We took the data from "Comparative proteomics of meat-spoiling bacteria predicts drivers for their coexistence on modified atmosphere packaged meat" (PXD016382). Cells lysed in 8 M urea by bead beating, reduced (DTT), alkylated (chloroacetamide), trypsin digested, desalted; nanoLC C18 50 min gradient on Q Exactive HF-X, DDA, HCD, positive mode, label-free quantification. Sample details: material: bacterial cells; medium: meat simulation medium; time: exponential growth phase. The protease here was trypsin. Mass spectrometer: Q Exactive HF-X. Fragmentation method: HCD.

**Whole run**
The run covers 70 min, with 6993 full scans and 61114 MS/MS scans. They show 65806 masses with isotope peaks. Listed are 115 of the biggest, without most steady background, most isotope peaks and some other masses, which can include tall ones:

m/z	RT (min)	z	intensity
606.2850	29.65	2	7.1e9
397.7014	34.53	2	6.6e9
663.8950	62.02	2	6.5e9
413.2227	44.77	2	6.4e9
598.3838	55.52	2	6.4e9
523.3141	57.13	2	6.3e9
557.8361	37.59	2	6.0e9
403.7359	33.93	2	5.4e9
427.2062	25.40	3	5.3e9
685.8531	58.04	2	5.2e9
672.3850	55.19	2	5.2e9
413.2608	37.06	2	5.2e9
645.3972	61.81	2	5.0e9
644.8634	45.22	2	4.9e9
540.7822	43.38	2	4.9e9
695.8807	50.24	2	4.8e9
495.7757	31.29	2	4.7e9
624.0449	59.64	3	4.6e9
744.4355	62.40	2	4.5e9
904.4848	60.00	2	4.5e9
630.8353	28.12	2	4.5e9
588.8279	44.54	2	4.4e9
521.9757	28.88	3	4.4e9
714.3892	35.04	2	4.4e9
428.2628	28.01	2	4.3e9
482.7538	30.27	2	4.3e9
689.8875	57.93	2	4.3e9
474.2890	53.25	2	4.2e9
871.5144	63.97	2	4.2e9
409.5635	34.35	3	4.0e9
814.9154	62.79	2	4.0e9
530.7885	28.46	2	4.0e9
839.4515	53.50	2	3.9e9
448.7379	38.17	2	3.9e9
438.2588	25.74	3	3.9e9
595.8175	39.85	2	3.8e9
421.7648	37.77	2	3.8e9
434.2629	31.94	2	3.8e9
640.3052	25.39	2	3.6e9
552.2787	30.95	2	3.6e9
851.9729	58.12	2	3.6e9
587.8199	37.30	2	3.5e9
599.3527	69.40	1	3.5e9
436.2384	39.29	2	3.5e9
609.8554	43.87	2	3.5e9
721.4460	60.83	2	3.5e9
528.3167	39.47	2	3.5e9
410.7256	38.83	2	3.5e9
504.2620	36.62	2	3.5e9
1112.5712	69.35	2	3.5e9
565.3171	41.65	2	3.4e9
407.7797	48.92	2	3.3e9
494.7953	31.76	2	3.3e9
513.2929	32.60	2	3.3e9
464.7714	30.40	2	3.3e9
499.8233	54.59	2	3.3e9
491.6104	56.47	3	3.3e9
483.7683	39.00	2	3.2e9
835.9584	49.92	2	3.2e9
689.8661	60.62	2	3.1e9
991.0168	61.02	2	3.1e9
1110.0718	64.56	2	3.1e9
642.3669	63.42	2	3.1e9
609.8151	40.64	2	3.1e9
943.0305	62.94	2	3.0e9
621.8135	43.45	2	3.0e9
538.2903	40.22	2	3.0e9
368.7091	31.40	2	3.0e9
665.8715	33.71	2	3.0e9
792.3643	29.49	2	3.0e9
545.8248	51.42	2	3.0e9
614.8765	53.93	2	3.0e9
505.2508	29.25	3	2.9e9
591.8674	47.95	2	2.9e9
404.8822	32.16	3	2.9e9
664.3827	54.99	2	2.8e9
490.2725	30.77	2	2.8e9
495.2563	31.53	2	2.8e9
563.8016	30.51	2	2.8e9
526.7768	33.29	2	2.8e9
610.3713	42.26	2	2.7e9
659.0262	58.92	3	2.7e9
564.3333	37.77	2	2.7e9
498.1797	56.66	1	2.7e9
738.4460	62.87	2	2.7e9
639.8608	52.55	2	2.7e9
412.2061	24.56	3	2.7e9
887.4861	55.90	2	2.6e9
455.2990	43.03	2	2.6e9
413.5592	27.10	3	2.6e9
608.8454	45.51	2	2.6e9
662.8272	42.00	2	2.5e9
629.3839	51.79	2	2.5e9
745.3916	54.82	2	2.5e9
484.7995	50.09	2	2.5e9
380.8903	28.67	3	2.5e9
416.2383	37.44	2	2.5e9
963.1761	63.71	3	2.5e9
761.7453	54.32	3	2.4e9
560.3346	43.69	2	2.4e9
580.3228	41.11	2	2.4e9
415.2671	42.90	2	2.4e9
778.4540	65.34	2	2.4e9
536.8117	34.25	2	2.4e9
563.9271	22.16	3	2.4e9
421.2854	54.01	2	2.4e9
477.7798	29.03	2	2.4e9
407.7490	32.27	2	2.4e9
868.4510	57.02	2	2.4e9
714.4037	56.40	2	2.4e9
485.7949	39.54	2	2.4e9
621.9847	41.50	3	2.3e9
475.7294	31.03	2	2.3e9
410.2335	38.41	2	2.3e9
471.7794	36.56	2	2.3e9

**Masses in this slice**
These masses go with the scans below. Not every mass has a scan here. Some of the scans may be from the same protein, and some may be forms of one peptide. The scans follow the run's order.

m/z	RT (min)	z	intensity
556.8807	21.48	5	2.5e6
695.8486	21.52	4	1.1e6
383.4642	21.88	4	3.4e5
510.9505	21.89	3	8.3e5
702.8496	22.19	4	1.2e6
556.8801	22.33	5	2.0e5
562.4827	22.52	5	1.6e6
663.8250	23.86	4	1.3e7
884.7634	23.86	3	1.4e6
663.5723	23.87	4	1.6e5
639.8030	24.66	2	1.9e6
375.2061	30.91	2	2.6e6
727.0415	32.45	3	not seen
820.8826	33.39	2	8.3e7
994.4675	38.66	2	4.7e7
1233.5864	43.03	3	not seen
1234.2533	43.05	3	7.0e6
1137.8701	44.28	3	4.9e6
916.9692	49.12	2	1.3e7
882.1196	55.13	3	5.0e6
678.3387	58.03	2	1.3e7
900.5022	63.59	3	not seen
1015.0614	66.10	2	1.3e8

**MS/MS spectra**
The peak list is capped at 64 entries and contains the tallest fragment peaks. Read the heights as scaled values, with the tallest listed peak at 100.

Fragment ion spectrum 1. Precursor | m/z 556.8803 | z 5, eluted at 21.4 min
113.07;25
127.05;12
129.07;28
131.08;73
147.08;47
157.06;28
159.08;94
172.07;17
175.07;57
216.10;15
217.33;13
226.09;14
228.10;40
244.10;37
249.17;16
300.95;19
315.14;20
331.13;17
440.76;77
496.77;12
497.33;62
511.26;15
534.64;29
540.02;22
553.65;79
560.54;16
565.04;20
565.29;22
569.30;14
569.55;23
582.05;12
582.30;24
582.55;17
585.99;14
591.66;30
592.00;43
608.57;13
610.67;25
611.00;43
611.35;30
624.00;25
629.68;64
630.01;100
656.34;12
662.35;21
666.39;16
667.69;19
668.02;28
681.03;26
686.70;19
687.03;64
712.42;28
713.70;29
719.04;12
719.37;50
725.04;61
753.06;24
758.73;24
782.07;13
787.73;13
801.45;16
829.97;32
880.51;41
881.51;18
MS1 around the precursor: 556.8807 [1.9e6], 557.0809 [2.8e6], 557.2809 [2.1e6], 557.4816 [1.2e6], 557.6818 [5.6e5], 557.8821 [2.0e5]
Candidate: ASSSSSTN(+0.98)GNGGNGGGRPPKEPATNPPRK
Estimated confidence: long shot
Other possibilities: ASSSSSTNGN(+0.98)GGNGGGRPPKEPATNPPRK (long shot); ASSSSSTNGNGGN(+0.98)GGGRPPKEPATNPPRK (long shot)
Source protein: Serine protease (CKN69_02795, A0A2R8A4C0)
Matched peaks (first sequence): 497.33 y4; 249.17 y4(2+); 712.42 y6; 880.51 y8; 440.76 y8(2+); 666.39 y12(2+); 801.45 y15(2+); 534.64 y15(3+); 829.97 y16(2+); 553.65 y16(3+); 591.66 y17(3+); 610.67 y18(3+); 629.68 y19(3+); 667.69 y20(3+); 686.70 y21(3+); 725.04 y22(3+); 758.73 y23(3+); 787.73 y24(3+); 159.08 b2; 496.77 y9-NH3(2+); 228.10 b3-H2O; 315.14 b4-H2O; 131.08 a2; 147.08 int. SS-CO; 157.06 int. SS-H2O; 172.07 int. GN; 175.07 int. SS; 216.10 int. TN; 592.00 y17(3+) 13C; 611.00 y18(3+) 13C; 630.01 y19(3+) 13C; 668.02 y20(3+) 13C

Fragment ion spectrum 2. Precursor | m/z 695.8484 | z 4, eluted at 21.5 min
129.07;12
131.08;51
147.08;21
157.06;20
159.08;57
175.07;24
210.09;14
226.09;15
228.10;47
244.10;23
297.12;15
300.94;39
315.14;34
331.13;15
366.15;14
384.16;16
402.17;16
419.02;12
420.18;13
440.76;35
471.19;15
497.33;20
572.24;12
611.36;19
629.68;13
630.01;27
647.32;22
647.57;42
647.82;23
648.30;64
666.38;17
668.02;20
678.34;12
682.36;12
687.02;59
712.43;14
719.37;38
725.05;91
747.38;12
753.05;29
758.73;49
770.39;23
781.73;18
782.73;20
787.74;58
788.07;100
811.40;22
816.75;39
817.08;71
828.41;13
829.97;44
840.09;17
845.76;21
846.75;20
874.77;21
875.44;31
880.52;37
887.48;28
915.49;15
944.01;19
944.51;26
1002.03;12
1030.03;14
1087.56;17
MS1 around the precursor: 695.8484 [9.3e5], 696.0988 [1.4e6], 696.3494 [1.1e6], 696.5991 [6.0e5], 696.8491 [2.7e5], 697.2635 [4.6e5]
Candidate: ASSSSSTNGNGGN(+0.98)GGGRPPKEPATNPPRK
Estimated confidence: likely
Other possibilities: ASSSSSTNGN(+0.98)GGNGGGRPPKEPATNPPRK (long shot); ASSSSSTN(+0.98)GNGGNGGGRPPKEPATNPPRK (long shot)
Source protein: Serine protease (CKN69_02795, A0A2R8A4C0)
Matched peaks (first sequence): 497.33 y4; 712.43 y6; 880.52 y8; 440.76 y8(2+); 666.38 y12(2+); 829.97 y16(2+); 887.48 y17(2+); 944.51 y19(2+); 630.01 y19(3+); 668.02 y20(3+); 1030.03 y21(2+); 725.05 y22(3+); 758.73 y23(3+); 787.74 y24(3+); 816.75 y25(3+); 845.76 y26(3+); 874.77 y27(3+); 159.08 b2; 420.18 b5; 228.10 b3-H2O; 315.14 b4-H2O; 402.17 b5-H2O; 131.08 a2; 147.08 int. SS-CO; 157.06 int. SS-H2O; 175.07 int. SS; 788.07 y24(3+) 13C; 817.08 y25(3+) 13C

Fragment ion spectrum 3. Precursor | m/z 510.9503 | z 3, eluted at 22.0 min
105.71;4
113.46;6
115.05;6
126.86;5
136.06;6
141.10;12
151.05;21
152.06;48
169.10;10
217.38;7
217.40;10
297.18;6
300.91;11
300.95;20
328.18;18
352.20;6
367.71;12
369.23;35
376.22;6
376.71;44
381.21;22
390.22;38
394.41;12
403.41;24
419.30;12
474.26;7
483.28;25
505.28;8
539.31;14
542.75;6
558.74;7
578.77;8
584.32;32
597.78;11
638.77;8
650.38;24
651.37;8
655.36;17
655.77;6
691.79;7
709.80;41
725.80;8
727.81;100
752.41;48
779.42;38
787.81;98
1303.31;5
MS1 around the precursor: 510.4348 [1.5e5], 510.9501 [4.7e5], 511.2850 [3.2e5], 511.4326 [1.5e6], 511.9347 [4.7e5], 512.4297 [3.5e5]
Candidate: GGGRPPKEPATNPPR
Estimated confidence: near certain
Other possibilities: none in contention
Source protein: Serine protease (CKN69_02795, A0A2R8A4C0)
Matched peaks: 369.23 y3; 483.28 y4; 584.32 y5; 655.36 y6; 752.41 y7; 376.71 y7(2+); 505.28 y9(2+); 115.05 b2; 328.18 b4; 650.38 b7; 779.42 b8; 390.22 b8(2+); 474.26 b10(2+); 352.20 y3-NH3; 367.71 y7-H2O(2+); 381.21 b8-H2O(2+); 141.10 int. PA-CO; 169.10 int. PA

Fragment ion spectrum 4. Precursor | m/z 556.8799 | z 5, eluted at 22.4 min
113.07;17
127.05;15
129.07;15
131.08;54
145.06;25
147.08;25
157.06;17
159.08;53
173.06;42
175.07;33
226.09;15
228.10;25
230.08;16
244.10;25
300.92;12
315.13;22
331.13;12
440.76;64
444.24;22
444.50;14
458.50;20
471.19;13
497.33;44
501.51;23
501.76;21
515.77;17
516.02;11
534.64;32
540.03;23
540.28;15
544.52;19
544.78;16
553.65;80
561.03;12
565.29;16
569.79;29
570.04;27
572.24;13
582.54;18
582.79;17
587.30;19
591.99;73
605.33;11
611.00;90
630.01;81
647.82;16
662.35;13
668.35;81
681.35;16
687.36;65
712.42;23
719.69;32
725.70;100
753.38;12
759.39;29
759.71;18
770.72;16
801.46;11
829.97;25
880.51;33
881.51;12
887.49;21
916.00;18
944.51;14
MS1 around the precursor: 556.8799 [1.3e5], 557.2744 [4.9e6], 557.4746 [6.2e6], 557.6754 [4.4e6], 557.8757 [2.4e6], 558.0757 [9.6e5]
Candidate: ASSSSSTNGNGGN(+0.98)GGGRPPKEPATNPPRK
Estimated confidence: very likely
Other possibilities: none in contention
Source protein: Serine protease (CKN69_02795, A0A2R8A4C0)
Matched peaks: 497.33 y4; 712.42 y6; 880.51 y8; 440.76 y8(2+); 801.46 y15(2+); 534.64 y15(3+); 829.97 y16(2+); 553.65 y16(3+); 887.49 y17(2+); 591.99 y17(3+); 916.00 y18(2+); 611.00 y18(3+); 944.51 y19(2+); 630.01 y19(3+); 159.08 b2; 228.10 b3-H2O; 315.13 b4-H2O; 131.08 a2; 145.06 int. GN(+0.98)-CO; 147.08 int. SS-CO; 157.06 int. SS-H2O; 173.06 int. GN(+0.98); 175.07 int. SS; 230.08 int. GGN(+0.98)

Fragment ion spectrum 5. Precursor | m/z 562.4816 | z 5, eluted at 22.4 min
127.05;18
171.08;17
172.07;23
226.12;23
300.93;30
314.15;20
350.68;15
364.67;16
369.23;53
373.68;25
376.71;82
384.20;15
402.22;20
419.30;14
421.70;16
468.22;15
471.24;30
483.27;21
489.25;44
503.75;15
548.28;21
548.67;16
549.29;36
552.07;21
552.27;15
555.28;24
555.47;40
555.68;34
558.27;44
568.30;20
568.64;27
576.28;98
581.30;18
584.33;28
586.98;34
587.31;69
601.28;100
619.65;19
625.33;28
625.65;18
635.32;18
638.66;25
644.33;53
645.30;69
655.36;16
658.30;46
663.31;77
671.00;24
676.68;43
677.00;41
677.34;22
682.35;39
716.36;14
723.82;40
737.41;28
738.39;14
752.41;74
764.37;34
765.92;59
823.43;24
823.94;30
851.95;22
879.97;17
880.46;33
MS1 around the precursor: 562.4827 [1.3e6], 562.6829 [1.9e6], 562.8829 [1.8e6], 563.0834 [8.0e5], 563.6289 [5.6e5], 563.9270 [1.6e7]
Relative to scan 3, this peptide measures about 1277.54 Da heavier. The peaks in common include scan 3's y3, y4, y5, y6, y7 and y7(2+).
Candidate: RASSSSSTNGNGGN(+0.98)GGGRPPKEPATNPPR
Estimated confidence: very likely
Other possibilities: RASSSSSTNGN(+0.98)GGNGGGRPPKEPATNPPR (long shot)
Source protein: Serine protease (CKN69_02795, A0A2R8A4C0)
Matched peaks (first sequence): 369.23 y3; 483.27 y4; 584.33 y5; 655.36 y6; 752.41 y7; 376.71 y7(2+); 737.41 y14(2+); 765.92 y15(2+); 823.43 y16(2+); 549.29 y16(3+); 851.95 y17(2+); 568.30 y17(3+); 880.46 y18(2+); 587.31 y18(3+); 644.33 y20(3+); 682.35 y21(3+); 402.22 b4; 489.25 b5; 576.28 b6; 663.31 b7; 764.37 b8; 468.22 b10(2+); 384.20 b4-H2O; 471.24 b5-H2O; 558.27 b6-H2O; 645.30 b7-H2O; 373.68 b8-H2O(2+); 635.32 a7; 172.07 int. NG; 823.94 y16(2+) 13C

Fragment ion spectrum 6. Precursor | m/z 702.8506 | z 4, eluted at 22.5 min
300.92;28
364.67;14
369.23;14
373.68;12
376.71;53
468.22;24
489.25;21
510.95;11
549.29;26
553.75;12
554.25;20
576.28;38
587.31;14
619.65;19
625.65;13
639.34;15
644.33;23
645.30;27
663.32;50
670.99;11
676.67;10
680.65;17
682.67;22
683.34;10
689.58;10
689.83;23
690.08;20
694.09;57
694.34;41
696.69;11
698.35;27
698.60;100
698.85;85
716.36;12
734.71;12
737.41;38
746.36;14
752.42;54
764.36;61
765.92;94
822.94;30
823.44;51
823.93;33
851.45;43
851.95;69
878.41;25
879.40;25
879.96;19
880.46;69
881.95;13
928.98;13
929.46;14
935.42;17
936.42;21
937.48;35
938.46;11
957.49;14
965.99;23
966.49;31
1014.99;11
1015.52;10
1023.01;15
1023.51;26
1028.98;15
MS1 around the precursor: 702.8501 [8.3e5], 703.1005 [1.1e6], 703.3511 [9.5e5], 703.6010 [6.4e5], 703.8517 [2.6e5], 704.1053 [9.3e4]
Same neutral mass as scan 5, at another charge and at about the same time. Shared peaks include scan 5's y14(2+), y15(2+), y16(2+), y16(3+), y17(2+), y18(2+), y18(3+) and y20(3+).
Candidate: RASSSSSTNGNGGN(+0.98)GGGRPPKEPATNPPR
Estimated confidence: toss-up
Other possibilities: RASSSSSTNGN(+0.98)GGNGGGRPPKEPATNPPR (long shot)
Source protein: Serine protease (CKN69_02795, A0A2R8A4C0)
Matched peaks (first sequence): 369.23 y3; 752.42 y7; 376.71 y7(2+); 737.41 y14(2+); 765.92 y15(2+); 510.95 y15(3+); 823.44 y16(2+); 549.29 y16(3+); 851.95 y17(2+); 880.46 y18(2+); 587.31 y18(3+); 937.48 y19(2+); 965.99 y20(2+); 644.33 y20(3+); 1023.01 y21(2+); 489.25 b5; 576.28 b6; 663.32 b7; 764.36 b8; 878.41 b9; 935.42 b10; 468.22 b10(2+); 553.75 b12(2+); 1028.98 b22(2+); 928.98 y19-NH3(2+); 957.49 y20-NH3(2+); 645.30 b7-H2O; 746.36 b8-H2O; 373.68 b8-H2O(2+); 698.35 parent-H2O(4+); 698.60 parent-NH3(4+); 698.85 parent-NH3(4+) 13C; 966.49 y20(2+) 13C; 1023.51 y21(2+) 13C

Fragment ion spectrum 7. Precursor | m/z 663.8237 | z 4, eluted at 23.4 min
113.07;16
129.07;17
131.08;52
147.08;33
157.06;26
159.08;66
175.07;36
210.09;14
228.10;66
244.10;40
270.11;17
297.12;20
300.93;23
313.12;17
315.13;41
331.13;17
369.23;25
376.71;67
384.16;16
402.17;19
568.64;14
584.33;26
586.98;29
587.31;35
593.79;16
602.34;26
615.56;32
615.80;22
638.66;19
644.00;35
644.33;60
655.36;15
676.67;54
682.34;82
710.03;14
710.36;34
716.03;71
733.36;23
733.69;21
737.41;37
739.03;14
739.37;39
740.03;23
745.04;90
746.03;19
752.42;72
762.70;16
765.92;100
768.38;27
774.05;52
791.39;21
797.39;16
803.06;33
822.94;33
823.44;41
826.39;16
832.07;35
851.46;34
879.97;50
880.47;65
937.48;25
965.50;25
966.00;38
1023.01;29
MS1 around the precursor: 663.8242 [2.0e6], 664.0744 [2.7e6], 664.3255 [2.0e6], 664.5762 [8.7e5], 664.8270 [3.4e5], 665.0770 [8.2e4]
Compared with scan 4, the neutral mass is about 128.10 Da lighter. Shared peaks include that scan's b2. Moved by the same mass, divided by the ion's charge: scan 4's y4 to 369.23 (y3 here), y6 to 584.33 (y5 here), y8 to 752.42 (y7 here), y8(2+) to 376.71 (y7(2+) here), y15(2+) to 737.41 (y14(2+) here).
Candidate: ASSSSSTNGN(+0.98)GGNGGGRPPKEPATNPPR
Estimated confidence: very likely
Other possibilities: ASSSSSTN(+0.98)GNGGNGGGRPPKEPATNPPR (long shot)
Source protein: Serine protease (CKN69_02795, A0A2R8A4C0)
Matched peaks (first sequence): 369.23 y3; 584.33 y5; 655.36 y6; 752.42 y7; 376.71 y7(2+); 602.34 y11(2+); 737.41 y14(2+); 765.92 y15(2+); 822.94 y16(2+); 851.46 y17(2+); 879.97 y18(2+); 586.98 y18(3+); 937.48 y19(2+); 966.00 y20(2+); 644.33 y20(3+); 1023.01 y21(2+); 682.34 y21(3+); 716.03 y22(3+); 745.04 y23(3+); 774.05 y24(3+); 803.06 y25(3+); 832.07 y26(3+); 159.08 b2; 228.10 b3-H2O; 315.13 b4-H2O; 402.17 b5-H2O; 131.08 a2; 147.08 int. SS-CO; 157.06 int. SS-H2O; 175.07 int. SS; 587.31 y18(3+) 13C; 823.44 y16(2+) 13C; 880.47 y18(2+) 13C

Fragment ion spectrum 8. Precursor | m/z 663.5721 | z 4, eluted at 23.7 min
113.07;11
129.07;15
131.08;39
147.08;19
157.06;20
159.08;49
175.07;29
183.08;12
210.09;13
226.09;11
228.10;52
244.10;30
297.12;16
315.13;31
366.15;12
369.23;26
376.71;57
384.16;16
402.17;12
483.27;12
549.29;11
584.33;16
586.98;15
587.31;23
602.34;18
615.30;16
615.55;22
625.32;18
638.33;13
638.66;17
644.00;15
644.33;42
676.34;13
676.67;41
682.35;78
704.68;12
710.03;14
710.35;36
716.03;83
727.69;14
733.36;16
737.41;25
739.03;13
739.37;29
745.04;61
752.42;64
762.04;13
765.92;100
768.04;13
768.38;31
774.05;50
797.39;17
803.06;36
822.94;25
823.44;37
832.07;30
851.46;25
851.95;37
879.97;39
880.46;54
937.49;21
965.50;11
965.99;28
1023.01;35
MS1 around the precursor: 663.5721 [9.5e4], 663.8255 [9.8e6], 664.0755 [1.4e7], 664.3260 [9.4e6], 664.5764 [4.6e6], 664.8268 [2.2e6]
Compared with scan 7, this peptide measures about 1.01 Da lighter. Shared peaks include that scan's y7(2+), y11(2+), y14(2+), y15(2+), y16(2+), y17(2+), y18(2+) and y18(3+). Moved by the same mass, divided by the ion's charge: that scan's y20(2+) to 965.50, y20(3+) to 644.00.
Candidate: ASSSSSTNGNGGNGGGRPPKEPATNPPR
Estimated confidence: very likely
Other possibilities: none in contention
Source protein: Serine protease (CKN69_02795, A0A2R8A4C0)
Matched peaks: 369.23 y3; 483.27 y4; 584.33 y5; 752.42 y7; 376.71 y7(2+); 602.34 y11(2+); 737.41 y14(2+); 765.92 y15(2+); 822.94 y16(2+); 851.46 y17(2+); 879.97 y18(2+); 586.98 y18(3+); 965.50 y20(2+); 644.00 y20(3+); 159.08 b2; 638.33 y6-NH3; 228.10 b3-H2O; 315.13 b4-H2O; 402.17 b5-H2O; 131.08 a2; 587.31 y18(3+) 13C; 823.44 y16(2+) 13C; 851.95 y17(2+) 13C; 880.46 y18(2+) 13C

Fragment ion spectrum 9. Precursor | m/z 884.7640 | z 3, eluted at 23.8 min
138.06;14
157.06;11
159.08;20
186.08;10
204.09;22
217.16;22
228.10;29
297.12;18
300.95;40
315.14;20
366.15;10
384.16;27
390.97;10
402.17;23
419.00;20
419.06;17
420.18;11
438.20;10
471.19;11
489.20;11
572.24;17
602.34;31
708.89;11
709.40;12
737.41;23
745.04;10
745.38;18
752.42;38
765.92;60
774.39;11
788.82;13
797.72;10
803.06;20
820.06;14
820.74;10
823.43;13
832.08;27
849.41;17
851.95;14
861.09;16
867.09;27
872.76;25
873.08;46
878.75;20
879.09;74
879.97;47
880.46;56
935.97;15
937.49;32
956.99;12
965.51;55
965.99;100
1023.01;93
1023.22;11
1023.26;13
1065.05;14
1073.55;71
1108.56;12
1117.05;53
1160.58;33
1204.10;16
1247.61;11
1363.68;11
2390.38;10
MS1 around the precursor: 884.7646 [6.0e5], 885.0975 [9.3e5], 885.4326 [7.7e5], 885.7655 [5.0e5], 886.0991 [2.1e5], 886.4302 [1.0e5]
The same neutral mass as scan 7, in a different charge state and at about the same time. A modification may sit on another residue here, which would move the fragments between the two sites. The peaks in common include scan 7's y7, y11(2+), y14(2+), y15(2+), y19(2+), y20(2+), y21(2+) and y25(3+).
Candidate: ASSSSSTNGNGGN(+0.98)GGGRPPKEPATNPPR
Estimated confidence: very likely
Other possibilities: none in contention
Source protein: Serine protease (CKN69_02795, A0A2R8A4C0)
Matched peaks: 752.42 y7; 602.34 y11(2+); 708.89 y13(2+); 737.41 y14(2+); 765.92 y15(2+); 823.43 y16(2+); 851.95 y17(2+); 880.46 y18(2+); 937.49 y19(2+); 965.99 y20(2+); 1023.01 y21(2+); 1073.55 y22(2+); 1117.05 y23(2+); 1160.58 y24(2+); 1204.10 y25(2+); 803.06 y25(3+); 1247.61 y26(2+); 861.09 y27(3+); 159.08 b2; 420.18 b5; 956.99 y20-H2O(2+); 1108.56 y23-NH3(2+); 228.10 b3-H2O; 315.14 b4-H2O; 402.17 b5-H2O; 489.20 b6-H2O; 878.75 parent-H2O(3+); 879.09 parent-NH3(3+)

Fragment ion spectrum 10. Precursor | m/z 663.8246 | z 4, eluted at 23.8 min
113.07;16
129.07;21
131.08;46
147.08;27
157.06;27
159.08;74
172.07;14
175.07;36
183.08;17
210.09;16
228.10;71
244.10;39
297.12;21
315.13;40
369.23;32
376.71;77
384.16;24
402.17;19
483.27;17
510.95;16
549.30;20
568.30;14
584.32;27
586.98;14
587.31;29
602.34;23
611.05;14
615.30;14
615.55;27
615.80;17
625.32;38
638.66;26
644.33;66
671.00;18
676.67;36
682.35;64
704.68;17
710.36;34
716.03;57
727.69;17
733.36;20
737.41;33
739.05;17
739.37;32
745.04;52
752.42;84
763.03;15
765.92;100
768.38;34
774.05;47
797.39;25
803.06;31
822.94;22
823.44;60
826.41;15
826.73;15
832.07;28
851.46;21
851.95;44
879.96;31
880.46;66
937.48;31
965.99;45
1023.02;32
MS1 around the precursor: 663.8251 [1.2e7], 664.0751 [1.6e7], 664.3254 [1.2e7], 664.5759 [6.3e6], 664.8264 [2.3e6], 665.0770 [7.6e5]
Same neutral mass as scan 9, at another charge and at about the same time. Shared peaks include scan 9's y15(2+), y16(2+), y17(2+), y18(2+), y19(2+), y20(2+), y21(2+) and y25(3+).
Candidate: ASSSSSTNGNGGN(+0.98)GGGRPPKEPATNPPR
Estimated confidence: toss-up
Other possibilities: ASSSSSTNGN(+0.98)GGNGGGRPPKEPATNPPR (long shot)
Source protein: Serine protease (CKN69_02795, A0A2R8A4C0)
Matched peaks (first sequence): 369.23 y3; 483.27 y4; 584.32 y5; 752.42 y7; 376.71 y7(2+); 602.34 y11(2+); 737.41 y14(2+); 765.92 y15(2+); 510.95 y15(3+); 823.44 y16(2+); 549.30 y16(3+); 851.95 y17(2+); 568.30 y17(3+); 880.46 y18(2+); 587.31 y18(3+); 937.48 y19(2+); 625.32 y19(3+); 965.99 y20(2+); 644.33 y20(3+); 1023.02 y21(2+); 682.35 y21(3+); 716.03 y22(3+); 745.04 y23(3+); 774.05 y24(3+); 803.06 y25(3+); 832.07 y26(3+); 159.08 b2; 826.73 b27(3+); 228.10 b3-H2O; 315.13 b4-H2O; 402.17 b5-H2O; 131.08 a2; 147.08 int. SS-CO; 157.06 int. SS-H2O; 172.07 int. NG; 175.07 int. SS

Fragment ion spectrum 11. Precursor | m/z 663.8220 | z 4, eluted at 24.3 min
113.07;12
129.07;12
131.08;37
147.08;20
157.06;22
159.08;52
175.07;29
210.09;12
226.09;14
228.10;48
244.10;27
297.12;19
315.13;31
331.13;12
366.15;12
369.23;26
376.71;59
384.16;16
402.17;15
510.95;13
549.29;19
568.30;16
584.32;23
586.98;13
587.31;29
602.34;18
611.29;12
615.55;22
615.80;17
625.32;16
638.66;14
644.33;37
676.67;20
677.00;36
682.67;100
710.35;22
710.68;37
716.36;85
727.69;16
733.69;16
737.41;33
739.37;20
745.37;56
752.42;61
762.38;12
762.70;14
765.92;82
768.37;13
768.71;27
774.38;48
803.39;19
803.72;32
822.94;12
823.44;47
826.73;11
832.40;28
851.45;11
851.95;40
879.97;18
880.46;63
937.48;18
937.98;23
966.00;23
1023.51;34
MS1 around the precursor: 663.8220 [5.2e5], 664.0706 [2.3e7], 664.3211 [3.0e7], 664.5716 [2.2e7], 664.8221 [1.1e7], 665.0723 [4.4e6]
Same precursor as scan 7. A modification may sit on another residue here, which would move the fragments between the two sites. The peaks in common include that scan's y7, y7(2+), y11(2+), y14(2+), y15(2+), y19(2+), y20(2+) and y20(3+).
Candidate: ASSSSSTNGNGGN(+0.98)GGGRPPKEPATNPPR
Estimated confidence: likely
Other possibilities: ASSSSSTNGN(+0.98)GGNGGGRPPKEPATNPPR (long shot)
Source protein: Serine protease (CKN69_02795, A0A2R8A4C0)
Matched peaks (first sequence): 369.23 y3; 584.32 y5; 752.42 y7; 376.71 y7(2+); 602.34 y11(2+); 737.41 y14(2+); 765.92 y15(2+); 510.95 y15(3+); 823.44 y16(2+); 549.29 y16(3+); 851.95 y17(2+); 568.30 y17(3+); 880.46 y18(2+); 587.31 y18(3+); 937.48 y19(2+); 625.32 y19(3+); 966.00 y20(2+); 644.33 y20(3+); 159.08 b2; 826.73 b27(3+); 228.10 b3-H2O; 315.13 b4-H2O; 402.17 b5-H2O; 131.08 a2; 147.08 int. SS-CO; 157.06 int. SS-H2O; 175.07 int. SS; 937.98 y19(2+) 13C

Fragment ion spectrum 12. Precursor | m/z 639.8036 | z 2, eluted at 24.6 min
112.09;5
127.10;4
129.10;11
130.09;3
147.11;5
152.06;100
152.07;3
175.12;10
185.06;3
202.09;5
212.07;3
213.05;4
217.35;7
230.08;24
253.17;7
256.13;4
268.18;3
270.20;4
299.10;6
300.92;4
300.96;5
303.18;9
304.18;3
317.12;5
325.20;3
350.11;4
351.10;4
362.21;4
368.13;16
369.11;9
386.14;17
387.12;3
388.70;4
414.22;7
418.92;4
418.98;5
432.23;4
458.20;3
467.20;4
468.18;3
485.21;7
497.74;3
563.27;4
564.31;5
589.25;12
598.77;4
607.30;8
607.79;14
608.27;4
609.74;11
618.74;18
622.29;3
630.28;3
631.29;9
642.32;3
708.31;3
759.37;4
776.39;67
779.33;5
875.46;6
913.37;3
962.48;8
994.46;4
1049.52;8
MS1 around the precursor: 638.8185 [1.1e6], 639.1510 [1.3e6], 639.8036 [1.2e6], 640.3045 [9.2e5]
Candidate: DNSSVPDTTTNK
Estimated confidence: near certain
Other possibilities: none in contention
Source protein: Serine protease (CKN69_02795, A0A2R8A4C0)
Matched peaks: 147.11 y1; 362.21 y3; 564.31 y5; 776.39 y7; 388.70 y7(2+); 875.46 y8; 962.48 y9; 1049.52 y10; 230.08 b2; 317.12 b3; 129.10 y1-H2O; 130.09 y1-NH3; 759.37 y7-NH3; 212.07 b2-H2O; 213.05 b2-NH3; 299.10 b3-H2O; 386.14 b4-H2O; 387.12 b4-NH3; 485.21 b5-H2O; 202.09 a2; 631.29 parent-NH3(2+); 630.28 int. PDTTTN

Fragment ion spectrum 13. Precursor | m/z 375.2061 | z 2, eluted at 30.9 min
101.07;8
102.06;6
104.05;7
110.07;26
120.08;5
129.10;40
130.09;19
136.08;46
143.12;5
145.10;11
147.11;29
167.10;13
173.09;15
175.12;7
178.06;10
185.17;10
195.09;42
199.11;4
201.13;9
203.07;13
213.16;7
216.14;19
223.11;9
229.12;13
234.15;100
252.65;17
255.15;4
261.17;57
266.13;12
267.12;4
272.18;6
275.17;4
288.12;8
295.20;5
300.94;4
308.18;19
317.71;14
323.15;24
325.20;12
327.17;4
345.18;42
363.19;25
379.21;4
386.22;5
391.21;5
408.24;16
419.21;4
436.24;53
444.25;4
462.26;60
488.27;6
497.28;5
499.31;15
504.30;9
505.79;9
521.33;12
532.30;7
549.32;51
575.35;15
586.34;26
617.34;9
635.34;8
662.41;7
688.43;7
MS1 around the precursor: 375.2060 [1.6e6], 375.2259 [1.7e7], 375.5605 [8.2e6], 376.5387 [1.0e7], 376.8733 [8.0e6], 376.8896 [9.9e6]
Candidate: unknown

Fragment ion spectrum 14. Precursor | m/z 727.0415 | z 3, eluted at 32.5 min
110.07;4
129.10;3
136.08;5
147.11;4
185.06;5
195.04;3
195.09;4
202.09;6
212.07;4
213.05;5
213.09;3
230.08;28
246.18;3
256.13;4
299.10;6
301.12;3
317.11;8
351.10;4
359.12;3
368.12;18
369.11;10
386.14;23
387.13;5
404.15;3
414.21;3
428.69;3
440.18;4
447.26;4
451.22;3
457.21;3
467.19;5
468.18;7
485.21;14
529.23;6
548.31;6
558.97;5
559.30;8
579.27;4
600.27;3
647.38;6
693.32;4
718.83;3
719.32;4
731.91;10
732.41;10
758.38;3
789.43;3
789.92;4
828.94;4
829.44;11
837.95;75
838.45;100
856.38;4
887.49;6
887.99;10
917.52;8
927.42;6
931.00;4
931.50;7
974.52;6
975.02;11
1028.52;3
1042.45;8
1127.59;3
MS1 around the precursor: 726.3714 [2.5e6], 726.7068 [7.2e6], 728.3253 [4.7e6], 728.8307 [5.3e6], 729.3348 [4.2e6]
Candidate: DNSSVPDTTTNKGNVVTSNVK as its M+2 isotope
Estimated confidence: near certain
Other possibilities: none in contention
Source protein: Serine protease (CKN69_02795, A0A2R8A4C0)
Matched peaks: 147.11 y1; 246.18 y2; 447.26 y4; 548.31 y5; 647.38 y6; 917.52 y9; 731.91 y14(2+); 789.43 y15(2+); 837.95 y16(2+); 887.49 y17(2+); 931.00 y18(2+); 974.52 y19(2+); 230.08 b2; 317.11 b3; 404.15 b4; 600.27 b6; 129.10 y1-H2O; 828.94 y16-H2O(2+); 212.07 b2-H2O; 213.05 b2-NH3; 299.10 b3-H2O; 386.14 b4-H2O; 485.21 b5-H2O; 202.09 a2; 213.09 int. PD; 732.41 y14(2+) 13C; 829.44 y16-H2O(2+) 13C; 838.45 y16(2+) 13C; 887.99 y17(2+) 13C; 931.50 y18(2+) 13C; 975.02 y19(2+) 13C

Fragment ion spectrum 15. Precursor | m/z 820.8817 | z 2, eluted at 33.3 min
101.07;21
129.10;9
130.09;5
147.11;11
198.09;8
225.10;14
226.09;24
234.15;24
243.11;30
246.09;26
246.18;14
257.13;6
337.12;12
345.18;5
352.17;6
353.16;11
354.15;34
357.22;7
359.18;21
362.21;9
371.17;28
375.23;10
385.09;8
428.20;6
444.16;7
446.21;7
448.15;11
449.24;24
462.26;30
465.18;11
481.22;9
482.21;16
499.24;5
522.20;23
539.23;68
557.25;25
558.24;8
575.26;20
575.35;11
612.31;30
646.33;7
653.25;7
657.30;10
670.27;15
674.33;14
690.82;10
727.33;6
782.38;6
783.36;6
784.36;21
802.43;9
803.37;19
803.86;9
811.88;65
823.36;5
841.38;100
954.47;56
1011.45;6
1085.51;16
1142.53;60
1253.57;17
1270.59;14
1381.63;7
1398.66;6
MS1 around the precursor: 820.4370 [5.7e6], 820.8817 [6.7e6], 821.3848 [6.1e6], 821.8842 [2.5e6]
Candidate: QNQQGMLGGDYSQSK
Estimated confidence: near certain
Other possibilities: none in contention
Source protein: Serine protease (CKN69_02795, A0A2R8A4C0)
Matched peaks: 147.11 y1; 234.15 y2; 362.21 y3; 449.24 y4; 612.31 y5; 727.33 y6; 784.36 y7; 841.38 y8; 954.47 y9; 1085.51 y10; 1142.53 y11; 1270.59 y12; 1398.66 y13; 243.11 b2; 371.17 b3; 499.24 b4; 129.10 y1-H2O; 130.09 y1-NH3; 345.18 y3-NH3; 823.36 y8-H2O; 1253.57 y12-NH3; 1381.63 y13-NH3; 690.82 y13-H2O(2+); 225.10 b2-H2O; 226.09 b2-NH3; 353.16 b3-H2O; 354.15 b3-NH3; 481.22 b4-H2O; 482.21 b4-NH3; 539.23 b5-NH3; 670.27 b6-NH3; 782.38 b7-H2O; 783.36 b7-NH3; 1011.45 b10-H2O; 101.07 a1; 811.88 parent-H2O(2+); 257.13 int. QQ; 359.18 int. GMLG

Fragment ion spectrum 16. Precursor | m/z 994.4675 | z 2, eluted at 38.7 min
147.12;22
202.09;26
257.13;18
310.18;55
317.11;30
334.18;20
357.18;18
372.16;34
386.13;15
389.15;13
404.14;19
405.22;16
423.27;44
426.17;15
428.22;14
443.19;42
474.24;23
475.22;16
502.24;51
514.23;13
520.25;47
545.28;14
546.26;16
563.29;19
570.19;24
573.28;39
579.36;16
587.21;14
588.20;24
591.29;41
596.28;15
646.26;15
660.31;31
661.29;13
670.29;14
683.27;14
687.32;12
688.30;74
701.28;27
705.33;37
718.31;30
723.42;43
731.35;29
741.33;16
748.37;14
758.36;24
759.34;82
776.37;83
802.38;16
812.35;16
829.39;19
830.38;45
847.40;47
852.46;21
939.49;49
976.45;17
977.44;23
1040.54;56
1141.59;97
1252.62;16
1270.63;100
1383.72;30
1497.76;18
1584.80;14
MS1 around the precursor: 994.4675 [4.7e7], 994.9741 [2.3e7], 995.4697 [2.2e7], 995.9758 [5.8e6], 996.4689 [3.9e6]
Candidate: SNDSSNLETTSEGSGVIYK
Estimated confidence: very likely
Other possibilities: none in contention
Source protein: Serine protease (CKN69_02795, A0A2R8A4C0)
Matched peaks: 147.12 y1; 310.18 y2; 423.27 y3; 579.36 y5; 723.42 y7; 852.46 y8; 939.49 y9; 1040.54 y10; 1141.59 y11; 1270.63 y12; 1383.72 y13; 1497.76 y14; 1584.80 y15; 202.09 b2; 317.11 b3; 718.31 b7; 1252.62 y12-H2O; 386.13 b4-H2O; 587.21 b6-H2O; 588.20 b6-NH3; 701.28 b7-NH3; 357.18 int. NLE

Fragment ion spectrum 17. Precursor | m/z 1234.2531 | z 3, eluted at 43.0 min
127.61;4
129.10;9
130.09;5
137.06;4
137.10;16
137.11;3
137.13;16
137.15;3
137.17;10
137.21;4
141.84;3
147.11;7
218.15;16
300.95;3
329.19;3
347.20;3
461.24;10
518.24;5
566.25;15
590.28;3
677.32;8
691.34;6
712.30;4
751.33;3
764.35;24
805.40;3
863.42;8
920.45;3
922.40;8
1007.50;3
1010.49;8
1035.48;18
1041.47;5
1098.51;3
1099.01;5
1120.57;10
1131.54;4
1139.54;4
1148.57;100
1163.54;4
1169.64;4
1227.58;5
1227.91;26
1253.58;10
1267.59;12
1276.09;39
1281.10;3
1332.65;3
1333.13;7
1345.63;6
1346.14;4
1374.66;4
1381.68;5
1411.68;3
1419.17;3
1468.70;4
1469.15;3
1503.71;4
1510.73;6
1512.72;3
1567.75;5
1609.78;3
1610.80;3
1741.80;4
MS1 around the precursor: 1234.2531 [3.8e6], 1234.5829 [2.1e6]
Candidate: MRYDANGNLIPEENN(+0.98)QTEVEKNEFVSSENEAK as its M+1 isotope
Estimated confidence: toss-up
Other possibilities: MRYDANGNLIPEEN(+0.98)NQTEVEKNEFVSSENEAK as its M+1 isotope (long shot); MRYDANGNLIPEENNQ(+0.98)TEVEKNEFVSSENEAK as its M+1 isotope (long shot)
Source protein: Serine protease (CKN69_02795, A0A2R8A4C0)
Matched peaks (first sequence): 147.11 y1; 218.15 y2; 347.20 y3; 461.24 y4; 590.28 y5; 677.32 y6; 764.35 y7; 863.42 y8; 1010.49 y9; 1139.54 y10; 1253.58 y11; 1381.68 y12; 691.34 y12(2+); 1510.73 y13; 805.40 y14(2+); 920.45 y16(2+); 1099.01 y19(2+); 1163.54 y20(2+); 1333.13 y23(2+); 1567.75 y28(2+); 566.25 b4; 751.33 b6; 922.40 b8; 1035.48 b9; 518.24 b9(2+); 1148.57 b10; 1374.66 b12; 1503.71 b13; 1281.10 b22(2+); 1345.63 b23(2+); 1419.17 b24(2+); 1468.70 b25(2+); 1741.80 b30(2+); 129.10 y1-H2O; 130.09 y1-NH3; 329.19 y3-H2O; 1267.59 y22-H2O(2+); 1131.54 b10-NH3; 1120.57 a10; 1227.91 parent-H2O(3+)

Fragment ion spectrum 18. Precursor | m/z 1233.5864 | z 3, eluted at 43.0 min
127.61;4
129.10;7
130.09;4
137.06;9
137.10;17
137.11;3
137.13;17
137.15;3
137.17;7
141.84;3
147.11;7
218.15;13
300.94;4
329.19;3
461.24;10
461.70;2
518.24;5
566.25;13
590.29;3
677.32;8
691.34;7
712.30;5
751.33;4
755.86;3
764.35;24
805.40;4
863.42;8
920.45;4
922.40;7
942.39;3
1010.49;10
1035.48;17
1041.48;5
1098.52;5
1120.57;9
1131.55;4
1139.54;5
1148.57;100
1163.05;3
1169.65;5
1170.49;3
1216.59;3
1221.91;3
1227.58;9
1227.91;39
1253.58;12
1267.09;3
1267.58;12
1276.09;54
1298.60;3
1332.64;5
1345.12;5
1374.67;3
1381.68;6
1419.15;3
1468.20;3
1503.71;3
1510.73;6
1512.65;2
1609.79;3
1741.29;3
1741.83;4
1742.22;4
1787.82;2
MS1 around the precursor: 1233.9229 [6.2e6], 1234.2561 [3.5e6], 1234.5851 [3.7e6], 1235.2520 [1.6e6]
Candidate: MRYDANGNLIPEENNQTEVEKNEFVSSENEAK
Estimated confidence: near certain
Other possibilities: none in contention
Source protein: Serine protease (CKN69_02795, A0A2R8A4C0)
Matched peaks: 147.11 y1; 218.15 y2; 461.24 y4; 590.29 y5; 677.32 y6; 764.35 y7; 863.42 y8; 1010.49 y9; 1139.54 y10; 1253.58 y11; 1381.68 y12; 691.34 y12(2+); 1510.73 y13; 755.86 y13(2+); 1609.79 y14; 805.40 y14(2+); 920.45 y16(2+); 1098.52 y19(2+); 1163.05 y20(2+); 1276.09 y22(2+); 1332.64 y23(2+); 566.25 b4; 751.33 b6; 922.40 b8; 461.70 b8(2+); 1035.48 b9; 518.24 b9(2+); 1148.57 b10; 1374.67 b12; 1503.71 b13; 1345.12 b23(2+); 1468.20 b25(2+); 1741.29 b30(2+); 129.10 y1-H2O; 130.09 y1-NH3; 329.19 y3-H2O; 1267.09 y22-H2O(2+); 1267.58 y22-NH3(2+); 1131.55 b10-NH3; 1120.57 a10; 1227.58 parent-H2O(3+); 1227.91 parent-NH3(3+); 712.30 int. PEENNQ

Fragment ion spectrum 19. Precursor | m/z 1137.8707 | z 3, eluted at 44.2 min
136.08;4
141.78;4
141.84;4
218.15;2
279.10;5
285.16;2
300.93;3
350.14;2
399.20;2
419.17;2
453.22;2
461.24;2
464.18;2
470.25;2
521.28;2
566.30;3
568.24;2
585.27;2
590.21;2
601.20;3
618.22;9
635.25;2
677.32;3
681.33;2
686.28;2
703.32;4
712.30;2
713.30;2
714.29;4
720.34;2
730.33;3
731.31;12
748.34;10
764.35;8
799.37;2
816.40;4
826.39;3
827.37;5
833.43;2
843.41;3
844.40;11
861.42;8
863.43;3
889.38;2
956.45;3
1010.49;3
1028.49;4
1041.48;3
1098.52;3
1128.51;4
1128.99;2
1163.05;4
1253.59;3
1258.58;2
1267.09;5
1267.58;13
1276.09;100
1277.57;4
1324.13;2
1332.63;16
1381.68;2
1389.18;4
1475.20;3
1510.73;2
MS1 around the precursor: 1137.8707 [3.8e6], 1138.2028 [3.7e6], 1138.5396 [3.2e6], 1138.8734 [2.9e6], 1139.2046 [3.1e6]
Compared with scan 18, the neutral mass is about 287.15 Da lighter. Shared peaks include scan 18's y9, y11, y12, y13, y19(2+), y20(2+), y22(2+) and y23(2+). Moved by the same mass: scan 18's b4 to 279.10 (b2 here), b6 to 464.18 (b4 here), b8 to 635.25 (b6 here), b9 to 748.34 (b7 here), b10 to 861.42 (b8 here).
Candidate: YDANGNLIPEENNQTEVEKNEFVSSENEAK
Estimated confidence: near certain
Other possibilities: none in contention
Source protein: Serine protease (CKN69_02795, A0A2R8A4C0)
Matched peaks: 218.15 y2; 461.24 y4; 677.32 y6; 764.35 y7; 863.43 y8; 1010.49 y9; 1253.59 y11; 1381.68 y12; 1510.73 y13; 1098.52 y19(2+); 1163.05 y20(2+); 1276.09 y22(2+); 1332.63 y23(2+); 1389.18 y24(2+); 279.10 b2; 350.14 b3; 464.18 b4; 635.25 b6; 748.34 b7; 861.42 b8; 1267.09 y22-H2O(2+); 1267.58 y22-NH3(2+); 1324.13 y23-NH3(2+); 618.22 b6-NH3; 730.33 b7-H2O; 731.31 b7-NH3; 843.41 b8-H2O; 844.40 b8-NH3; 1128.51 b20-NH3(2+); 720.34 a7; 833.43 a8; 285.16 int. GNL; 399.20 int. NGNL; 712.30 int. PEENNQ; 136.08 imm(Y)

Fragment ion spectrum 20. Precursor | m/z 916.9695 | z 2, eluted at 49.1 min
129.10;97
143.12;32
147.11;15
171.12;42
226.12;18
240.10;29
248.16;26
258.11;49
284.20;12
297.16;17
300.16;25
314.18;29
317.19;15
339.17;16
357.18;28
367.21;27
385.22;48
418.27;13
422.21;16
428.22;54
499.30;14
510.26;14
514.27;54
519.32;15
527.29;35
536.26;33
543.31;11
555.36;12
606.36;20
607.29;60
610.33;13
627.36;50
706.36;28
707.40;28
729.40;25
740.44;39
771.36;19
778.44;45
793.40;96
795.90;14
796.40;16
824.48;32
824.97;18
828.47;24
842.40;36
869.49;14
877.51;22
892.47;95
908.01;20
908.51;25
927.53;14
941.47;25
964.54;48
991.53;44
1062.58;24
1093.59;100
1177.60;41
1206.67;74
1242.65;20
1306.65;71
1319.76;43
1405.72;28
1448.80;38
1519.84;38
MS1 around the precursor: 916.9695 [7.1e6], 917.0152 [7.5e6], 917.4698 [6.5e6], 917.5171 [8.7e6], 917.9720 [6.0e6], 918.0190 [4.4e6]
Candidate: AVEQVEDAVVSVANM(+15.99)QK
Estimated confidence: near certain
Other possibilities: none in contention
Source protein: Serine protease (CKN69_02795, A0A2R8A4C0)
Matched peaks: 147.11 y1; 422.21 y3; 536.26 y4; 607.29 y5; 706.36 y6; 793.40 y7; 892.47 y8; 991.53 y9; 1062.58 y10; 1177.60 y11; 1306.65 y12; 1405.72 y13; 171.12 b2; 300.16 b3; 428.22 b4; 527.29 b5; 771.36 b7; 842.40 b8; 941.47 b9; 129.10 y1-H2O; 729.40 y7-CH4SO; 828.47 y8-CH4SO; 927.53 y9-CH4SO; 1242.65 y12-CH4SO; 510.26 b5-NH3; 143.12 a2; 339.17 int. VEQ-H2O; 357.18 int. VEQ
Further peaks fit a co-eluting peptide: ANKAELIESVATSTGLTK [z=2] - 248.16 y2; 385.22 b4; 418.27 y4; 514.27 b5; 519.32 y5; 606.36 y6; 627.36 b6; 707.40 y7; 740.44 b7; 778.44 y8; 869.49 b8; 877.51 y9; 964.54 y10; 1093.59 y11; 1206.67 y12; 1319.76 y13; 1448.80 y14; 1519.84 y15

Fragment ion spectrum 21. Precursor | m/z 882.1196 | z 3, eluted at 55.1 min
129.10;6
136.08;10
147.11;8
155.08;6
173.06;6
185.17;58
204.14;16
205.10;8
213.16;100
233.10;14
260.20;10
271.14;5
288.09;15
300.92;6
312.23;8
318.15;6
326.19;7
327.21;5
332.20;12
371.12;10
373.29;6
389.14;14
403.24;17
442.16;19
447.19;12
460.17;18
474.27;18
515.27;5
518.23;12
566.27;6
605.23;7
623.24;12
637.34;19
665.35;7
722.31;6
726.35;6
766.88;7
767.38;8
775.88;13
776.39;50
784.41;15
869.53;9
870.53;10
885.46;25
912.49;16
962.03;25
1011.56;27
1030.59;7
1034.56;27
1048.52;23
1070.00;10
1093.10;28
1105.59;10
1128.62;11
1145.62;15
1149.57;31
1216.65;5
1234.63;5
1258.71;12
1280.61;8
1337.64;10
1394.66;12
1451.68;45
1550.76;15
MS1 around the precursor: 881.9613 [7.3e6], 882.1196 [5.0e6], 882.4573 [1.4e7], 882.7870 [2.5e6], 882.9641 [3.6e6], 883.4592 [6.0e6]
Candidate: DGDTAYVVTNNHVIN(+0.98)GSDAVEVILK
Estimated confidence: near certain
Other possibilities: none in contention
Source protein: Serine protease (CKN69_02795, A0A2R8A4C0)
Matched peaks: 147.11 y1; 260.20 y2; 373.29 y3; 1030.59 y10; 1145.62 y11; 1258.71 y12; 912.49 y17(2+); 962.03 y18(2+); 1011.56 y19(2+); 1093.10 y20(2+); 1128.62 y21(2+); 173.06 b2; 288.09 b3; 389.14 b4; 460.17 b5; 623.24 b6; 722.31 b7; 129.10 y1-H2O; 371.12 b4-H2O; 442.16 b5-H2O; 605.23 b6-H2O; 136.08 imm(Y)

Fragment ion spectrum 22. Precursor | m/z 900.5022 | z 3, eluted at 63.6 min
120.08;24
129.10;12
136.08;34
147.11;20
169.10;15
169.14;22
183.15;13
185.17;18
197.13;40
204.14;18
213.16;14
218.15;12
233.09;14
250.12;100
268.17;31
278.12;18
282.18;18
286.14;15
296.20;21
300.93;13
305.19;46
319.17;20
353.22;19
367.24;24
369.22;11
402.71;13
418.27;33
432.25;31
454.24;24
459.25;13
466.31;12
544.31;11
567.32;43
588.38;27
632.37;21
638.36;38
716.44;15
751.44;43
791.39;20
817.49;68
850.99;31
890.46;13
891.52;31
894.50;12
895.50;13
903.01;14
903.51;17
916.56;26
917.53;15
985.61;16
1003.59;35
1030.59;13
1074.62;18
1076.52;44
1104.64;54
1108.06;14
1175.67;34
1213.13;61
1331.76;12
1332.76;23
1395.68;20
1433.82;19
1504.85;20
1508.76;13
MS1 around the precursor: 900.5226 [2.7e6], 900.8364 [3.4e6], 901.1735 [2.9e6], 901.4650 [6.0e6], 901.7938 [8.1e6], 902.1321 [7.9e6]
Candidate: VGEPAIAIGSPLGTNFATSVTQGIISAK
Estimated confidence: near certain
Other possibilities: none in contention
Source protein: Serine protease (CKN69_02795, A0A2R8A4C0)
Matched peaks: 147.11 y1; 218.15 y2; 305.19 y3; 418.27 y4; 588.38 y6; 716.44 y7; 817.49 y8; 916.56 y9; 1003.59 y10; 1104.64 y11; 1175.67 y12; 903.01 y18(2+); 286.14 b3; 454.24 b5; 567.32 b6; 638.36 b7; 751.44 b8; 895.50 b10; 544.31 y11-NH3(2+); 129.10 a2; 894.50 parent-H2O(3+); 268.17 int. PLG; 282.18 int. PAI; 353.22 int. PAIA; 369.22 int. PLGT; 120.08 imm(F); 903.51 y18(2+) 13C

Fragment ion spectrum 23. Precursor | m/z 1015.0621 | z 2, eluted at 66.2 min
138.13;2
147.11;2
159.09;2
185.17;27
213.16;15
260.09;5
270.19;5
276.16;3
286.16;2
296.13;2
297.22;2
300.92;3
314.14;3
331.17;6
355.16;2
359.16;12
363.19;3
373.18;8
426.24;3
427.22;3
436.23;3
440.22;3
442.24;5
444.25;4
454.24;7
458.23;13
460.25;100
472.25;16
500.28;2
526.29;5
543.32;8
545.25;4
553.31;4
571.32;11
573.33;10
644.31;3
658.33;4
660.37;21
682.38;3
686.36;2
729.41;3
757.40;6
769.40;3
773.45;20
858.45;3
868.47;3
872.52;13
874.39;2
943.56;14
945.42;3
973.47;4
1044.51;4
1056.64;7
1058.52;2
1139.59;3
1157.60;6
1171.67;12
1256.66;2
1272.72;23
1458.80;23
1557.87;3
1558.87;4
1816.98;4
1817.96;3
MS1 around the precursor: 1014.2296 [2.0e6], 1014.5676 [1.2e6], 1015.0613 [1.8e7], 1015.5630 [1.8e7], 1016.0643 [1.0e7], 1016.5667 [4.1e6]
Candidate: VIGSDVWTDLAVLSIPSEK
Estimated confidence: near certain
Other possibilities: none in contention
Source protein: Serine protease (CKN69_02795, A0A2R8A4C0)
Matched peaks: 147.11 y1; 276.16 y2; 363.19 y3; 460.25 y4; 573.33 y5; 660.37 y6; 773.45 y7; 872.52 y8; 943.56 y9; 1056.64 y10; 1171.67 y11; 1272.72 y12; 1458.80 y13; 1557.87 y14; 213.16 b2; 270.19 b3; 472.25 b5; 571.32 b6; 757.40 b7; 858.45 b8; 973.47 b9; 1157.60 b11; 1256.66 b12; 442.24 y4-H2O; 454.24 b5-H2O; 553.31 b6-H2O; 1139.59 b11-H2O; 185.17 a2; 444.25 a5; 543.32 a6; 729.41 a7; 260.09 int. GSD; 286.16 int. VW; 296.13 int. PSE-H2O; 314.14 int. PSE; 359.16 int. GSDV; 373.18 int. IGSD; 427.22 int. IPSE; 159.09 imm(W); 1558.87 y14 13C

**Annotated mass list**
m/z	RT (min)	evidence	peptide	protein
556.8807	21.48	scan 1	ASSSSSTN(+0.98)GNGGNGGGRPPKEPATNPPRK (uncertain)	Serine protease (A0A2R8A4C0)
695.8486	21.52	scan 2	ASSSSSTNGNGGN(+0.98)GGGRPPKEPATNPPRK (site uncertain)	Serine protease (A0A2R8A4C0)
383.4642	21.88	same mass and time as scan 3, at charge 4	GGGRPPKEPATNPPR	Serine protease (A0A2R8A4C0)
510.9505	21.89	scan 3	GGGRPPKEPATNPPR	Serine protease (A0A2R8A4C0)
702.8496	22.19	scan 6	RASSSSSTNGNGGN(+0.98)GGGRPPKEPATNPPR (site uncertain)	Serine protease (A0A2R8A4C0)
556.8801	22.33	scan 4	ASSSSSTNGNGGN(+0.98)GGGRPPKEPATNPPRK	Serine protease (A0A2R8A4C0)
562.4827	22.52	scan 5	RASSSSSTNGNGGN(+0.98)GGGRPPKEPATNPPR (site uncertain)	Serine protease (A0A2R8A4C0)
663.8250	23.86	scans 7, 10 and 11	ASSSSSTNGN(+0.98)GGNGGGRPPKEPATNPPR (site uncertain)	Serine protease (A0A2R8A4C0)
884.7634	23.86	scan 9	ASSSSSTNGNGGN(+0.98)GGGRPPKEPATNPPR	Serine protease (A0A2R8A4C0)
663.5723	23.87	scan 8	ASSSSSTNGNGGNGGGRPPKEPATNPPR	Serine protease (A0A2R8A4C0)
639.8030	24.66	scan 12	DNSSVPDTTTNK	Serine protease (A0A2R8A4C0)
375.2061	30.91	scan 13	unassigned	-
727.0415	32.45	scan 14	DNSSVPDTTTNKGNVVTSNVK as its M+2 isotope	Serine protease (A0A2R8A4C0)
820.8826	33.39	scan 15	QNQQGMLGGDYSQSK	Serine protease (A0A2R8A4C0)
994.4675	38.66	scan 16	SNDSSNLETTSEGSGVIYK	Serine protease (A0A2R8A4C0)
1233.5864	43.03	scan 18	MRYDANGNLIPEENNQTEVEKNEFVSSENEAK	Serine protease (A0A2R8A4C0)
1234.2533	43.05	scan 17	MRYDANGNLIPEENN(+0.98)QTEVEKNEFVSSENEAK as its M+1 isotope (uncertain)	Serine protease (A0A2R8A4C0)
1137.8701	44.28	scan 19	YDANGNLIPEENNQTEVEKNEFVSSENEAK	Serine protease (A0A2R8A4C0)
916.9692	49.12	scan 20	AVEQVEDAVVSVANM(+15.99)QK	Serine protease (A0A2R8A4C0)
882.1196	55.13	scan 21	DGDTAYVVTNNHVIN(+0.98)GSDAVEVILK	Serine protease (A0A2R8A4C0)
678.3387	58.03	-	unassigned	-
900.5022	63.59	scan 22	VGEPAIAIGSPLGTNFATSVTQGIISAK	Serine protease (A0A2R8A4C0)
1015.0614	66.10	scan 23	VIGSDVWTDLAVLSIPSEK	Serine protease (A0A2R8A4C0)

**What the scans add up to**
- Scans 1, 2, 3, 4, 5, 6, 7, 8, 9, 10, 11, 12, 14, 15, 16, 17, 18, 19, 20, 21, 22 and 23: 14 peptides of Serine protease (CKN69_02795, A0A2R8A4C0). These scans cover residues 1-32, 52-81, 115-135, 145-195, 197-221, 230-248 and 263-290 of its 477 residues.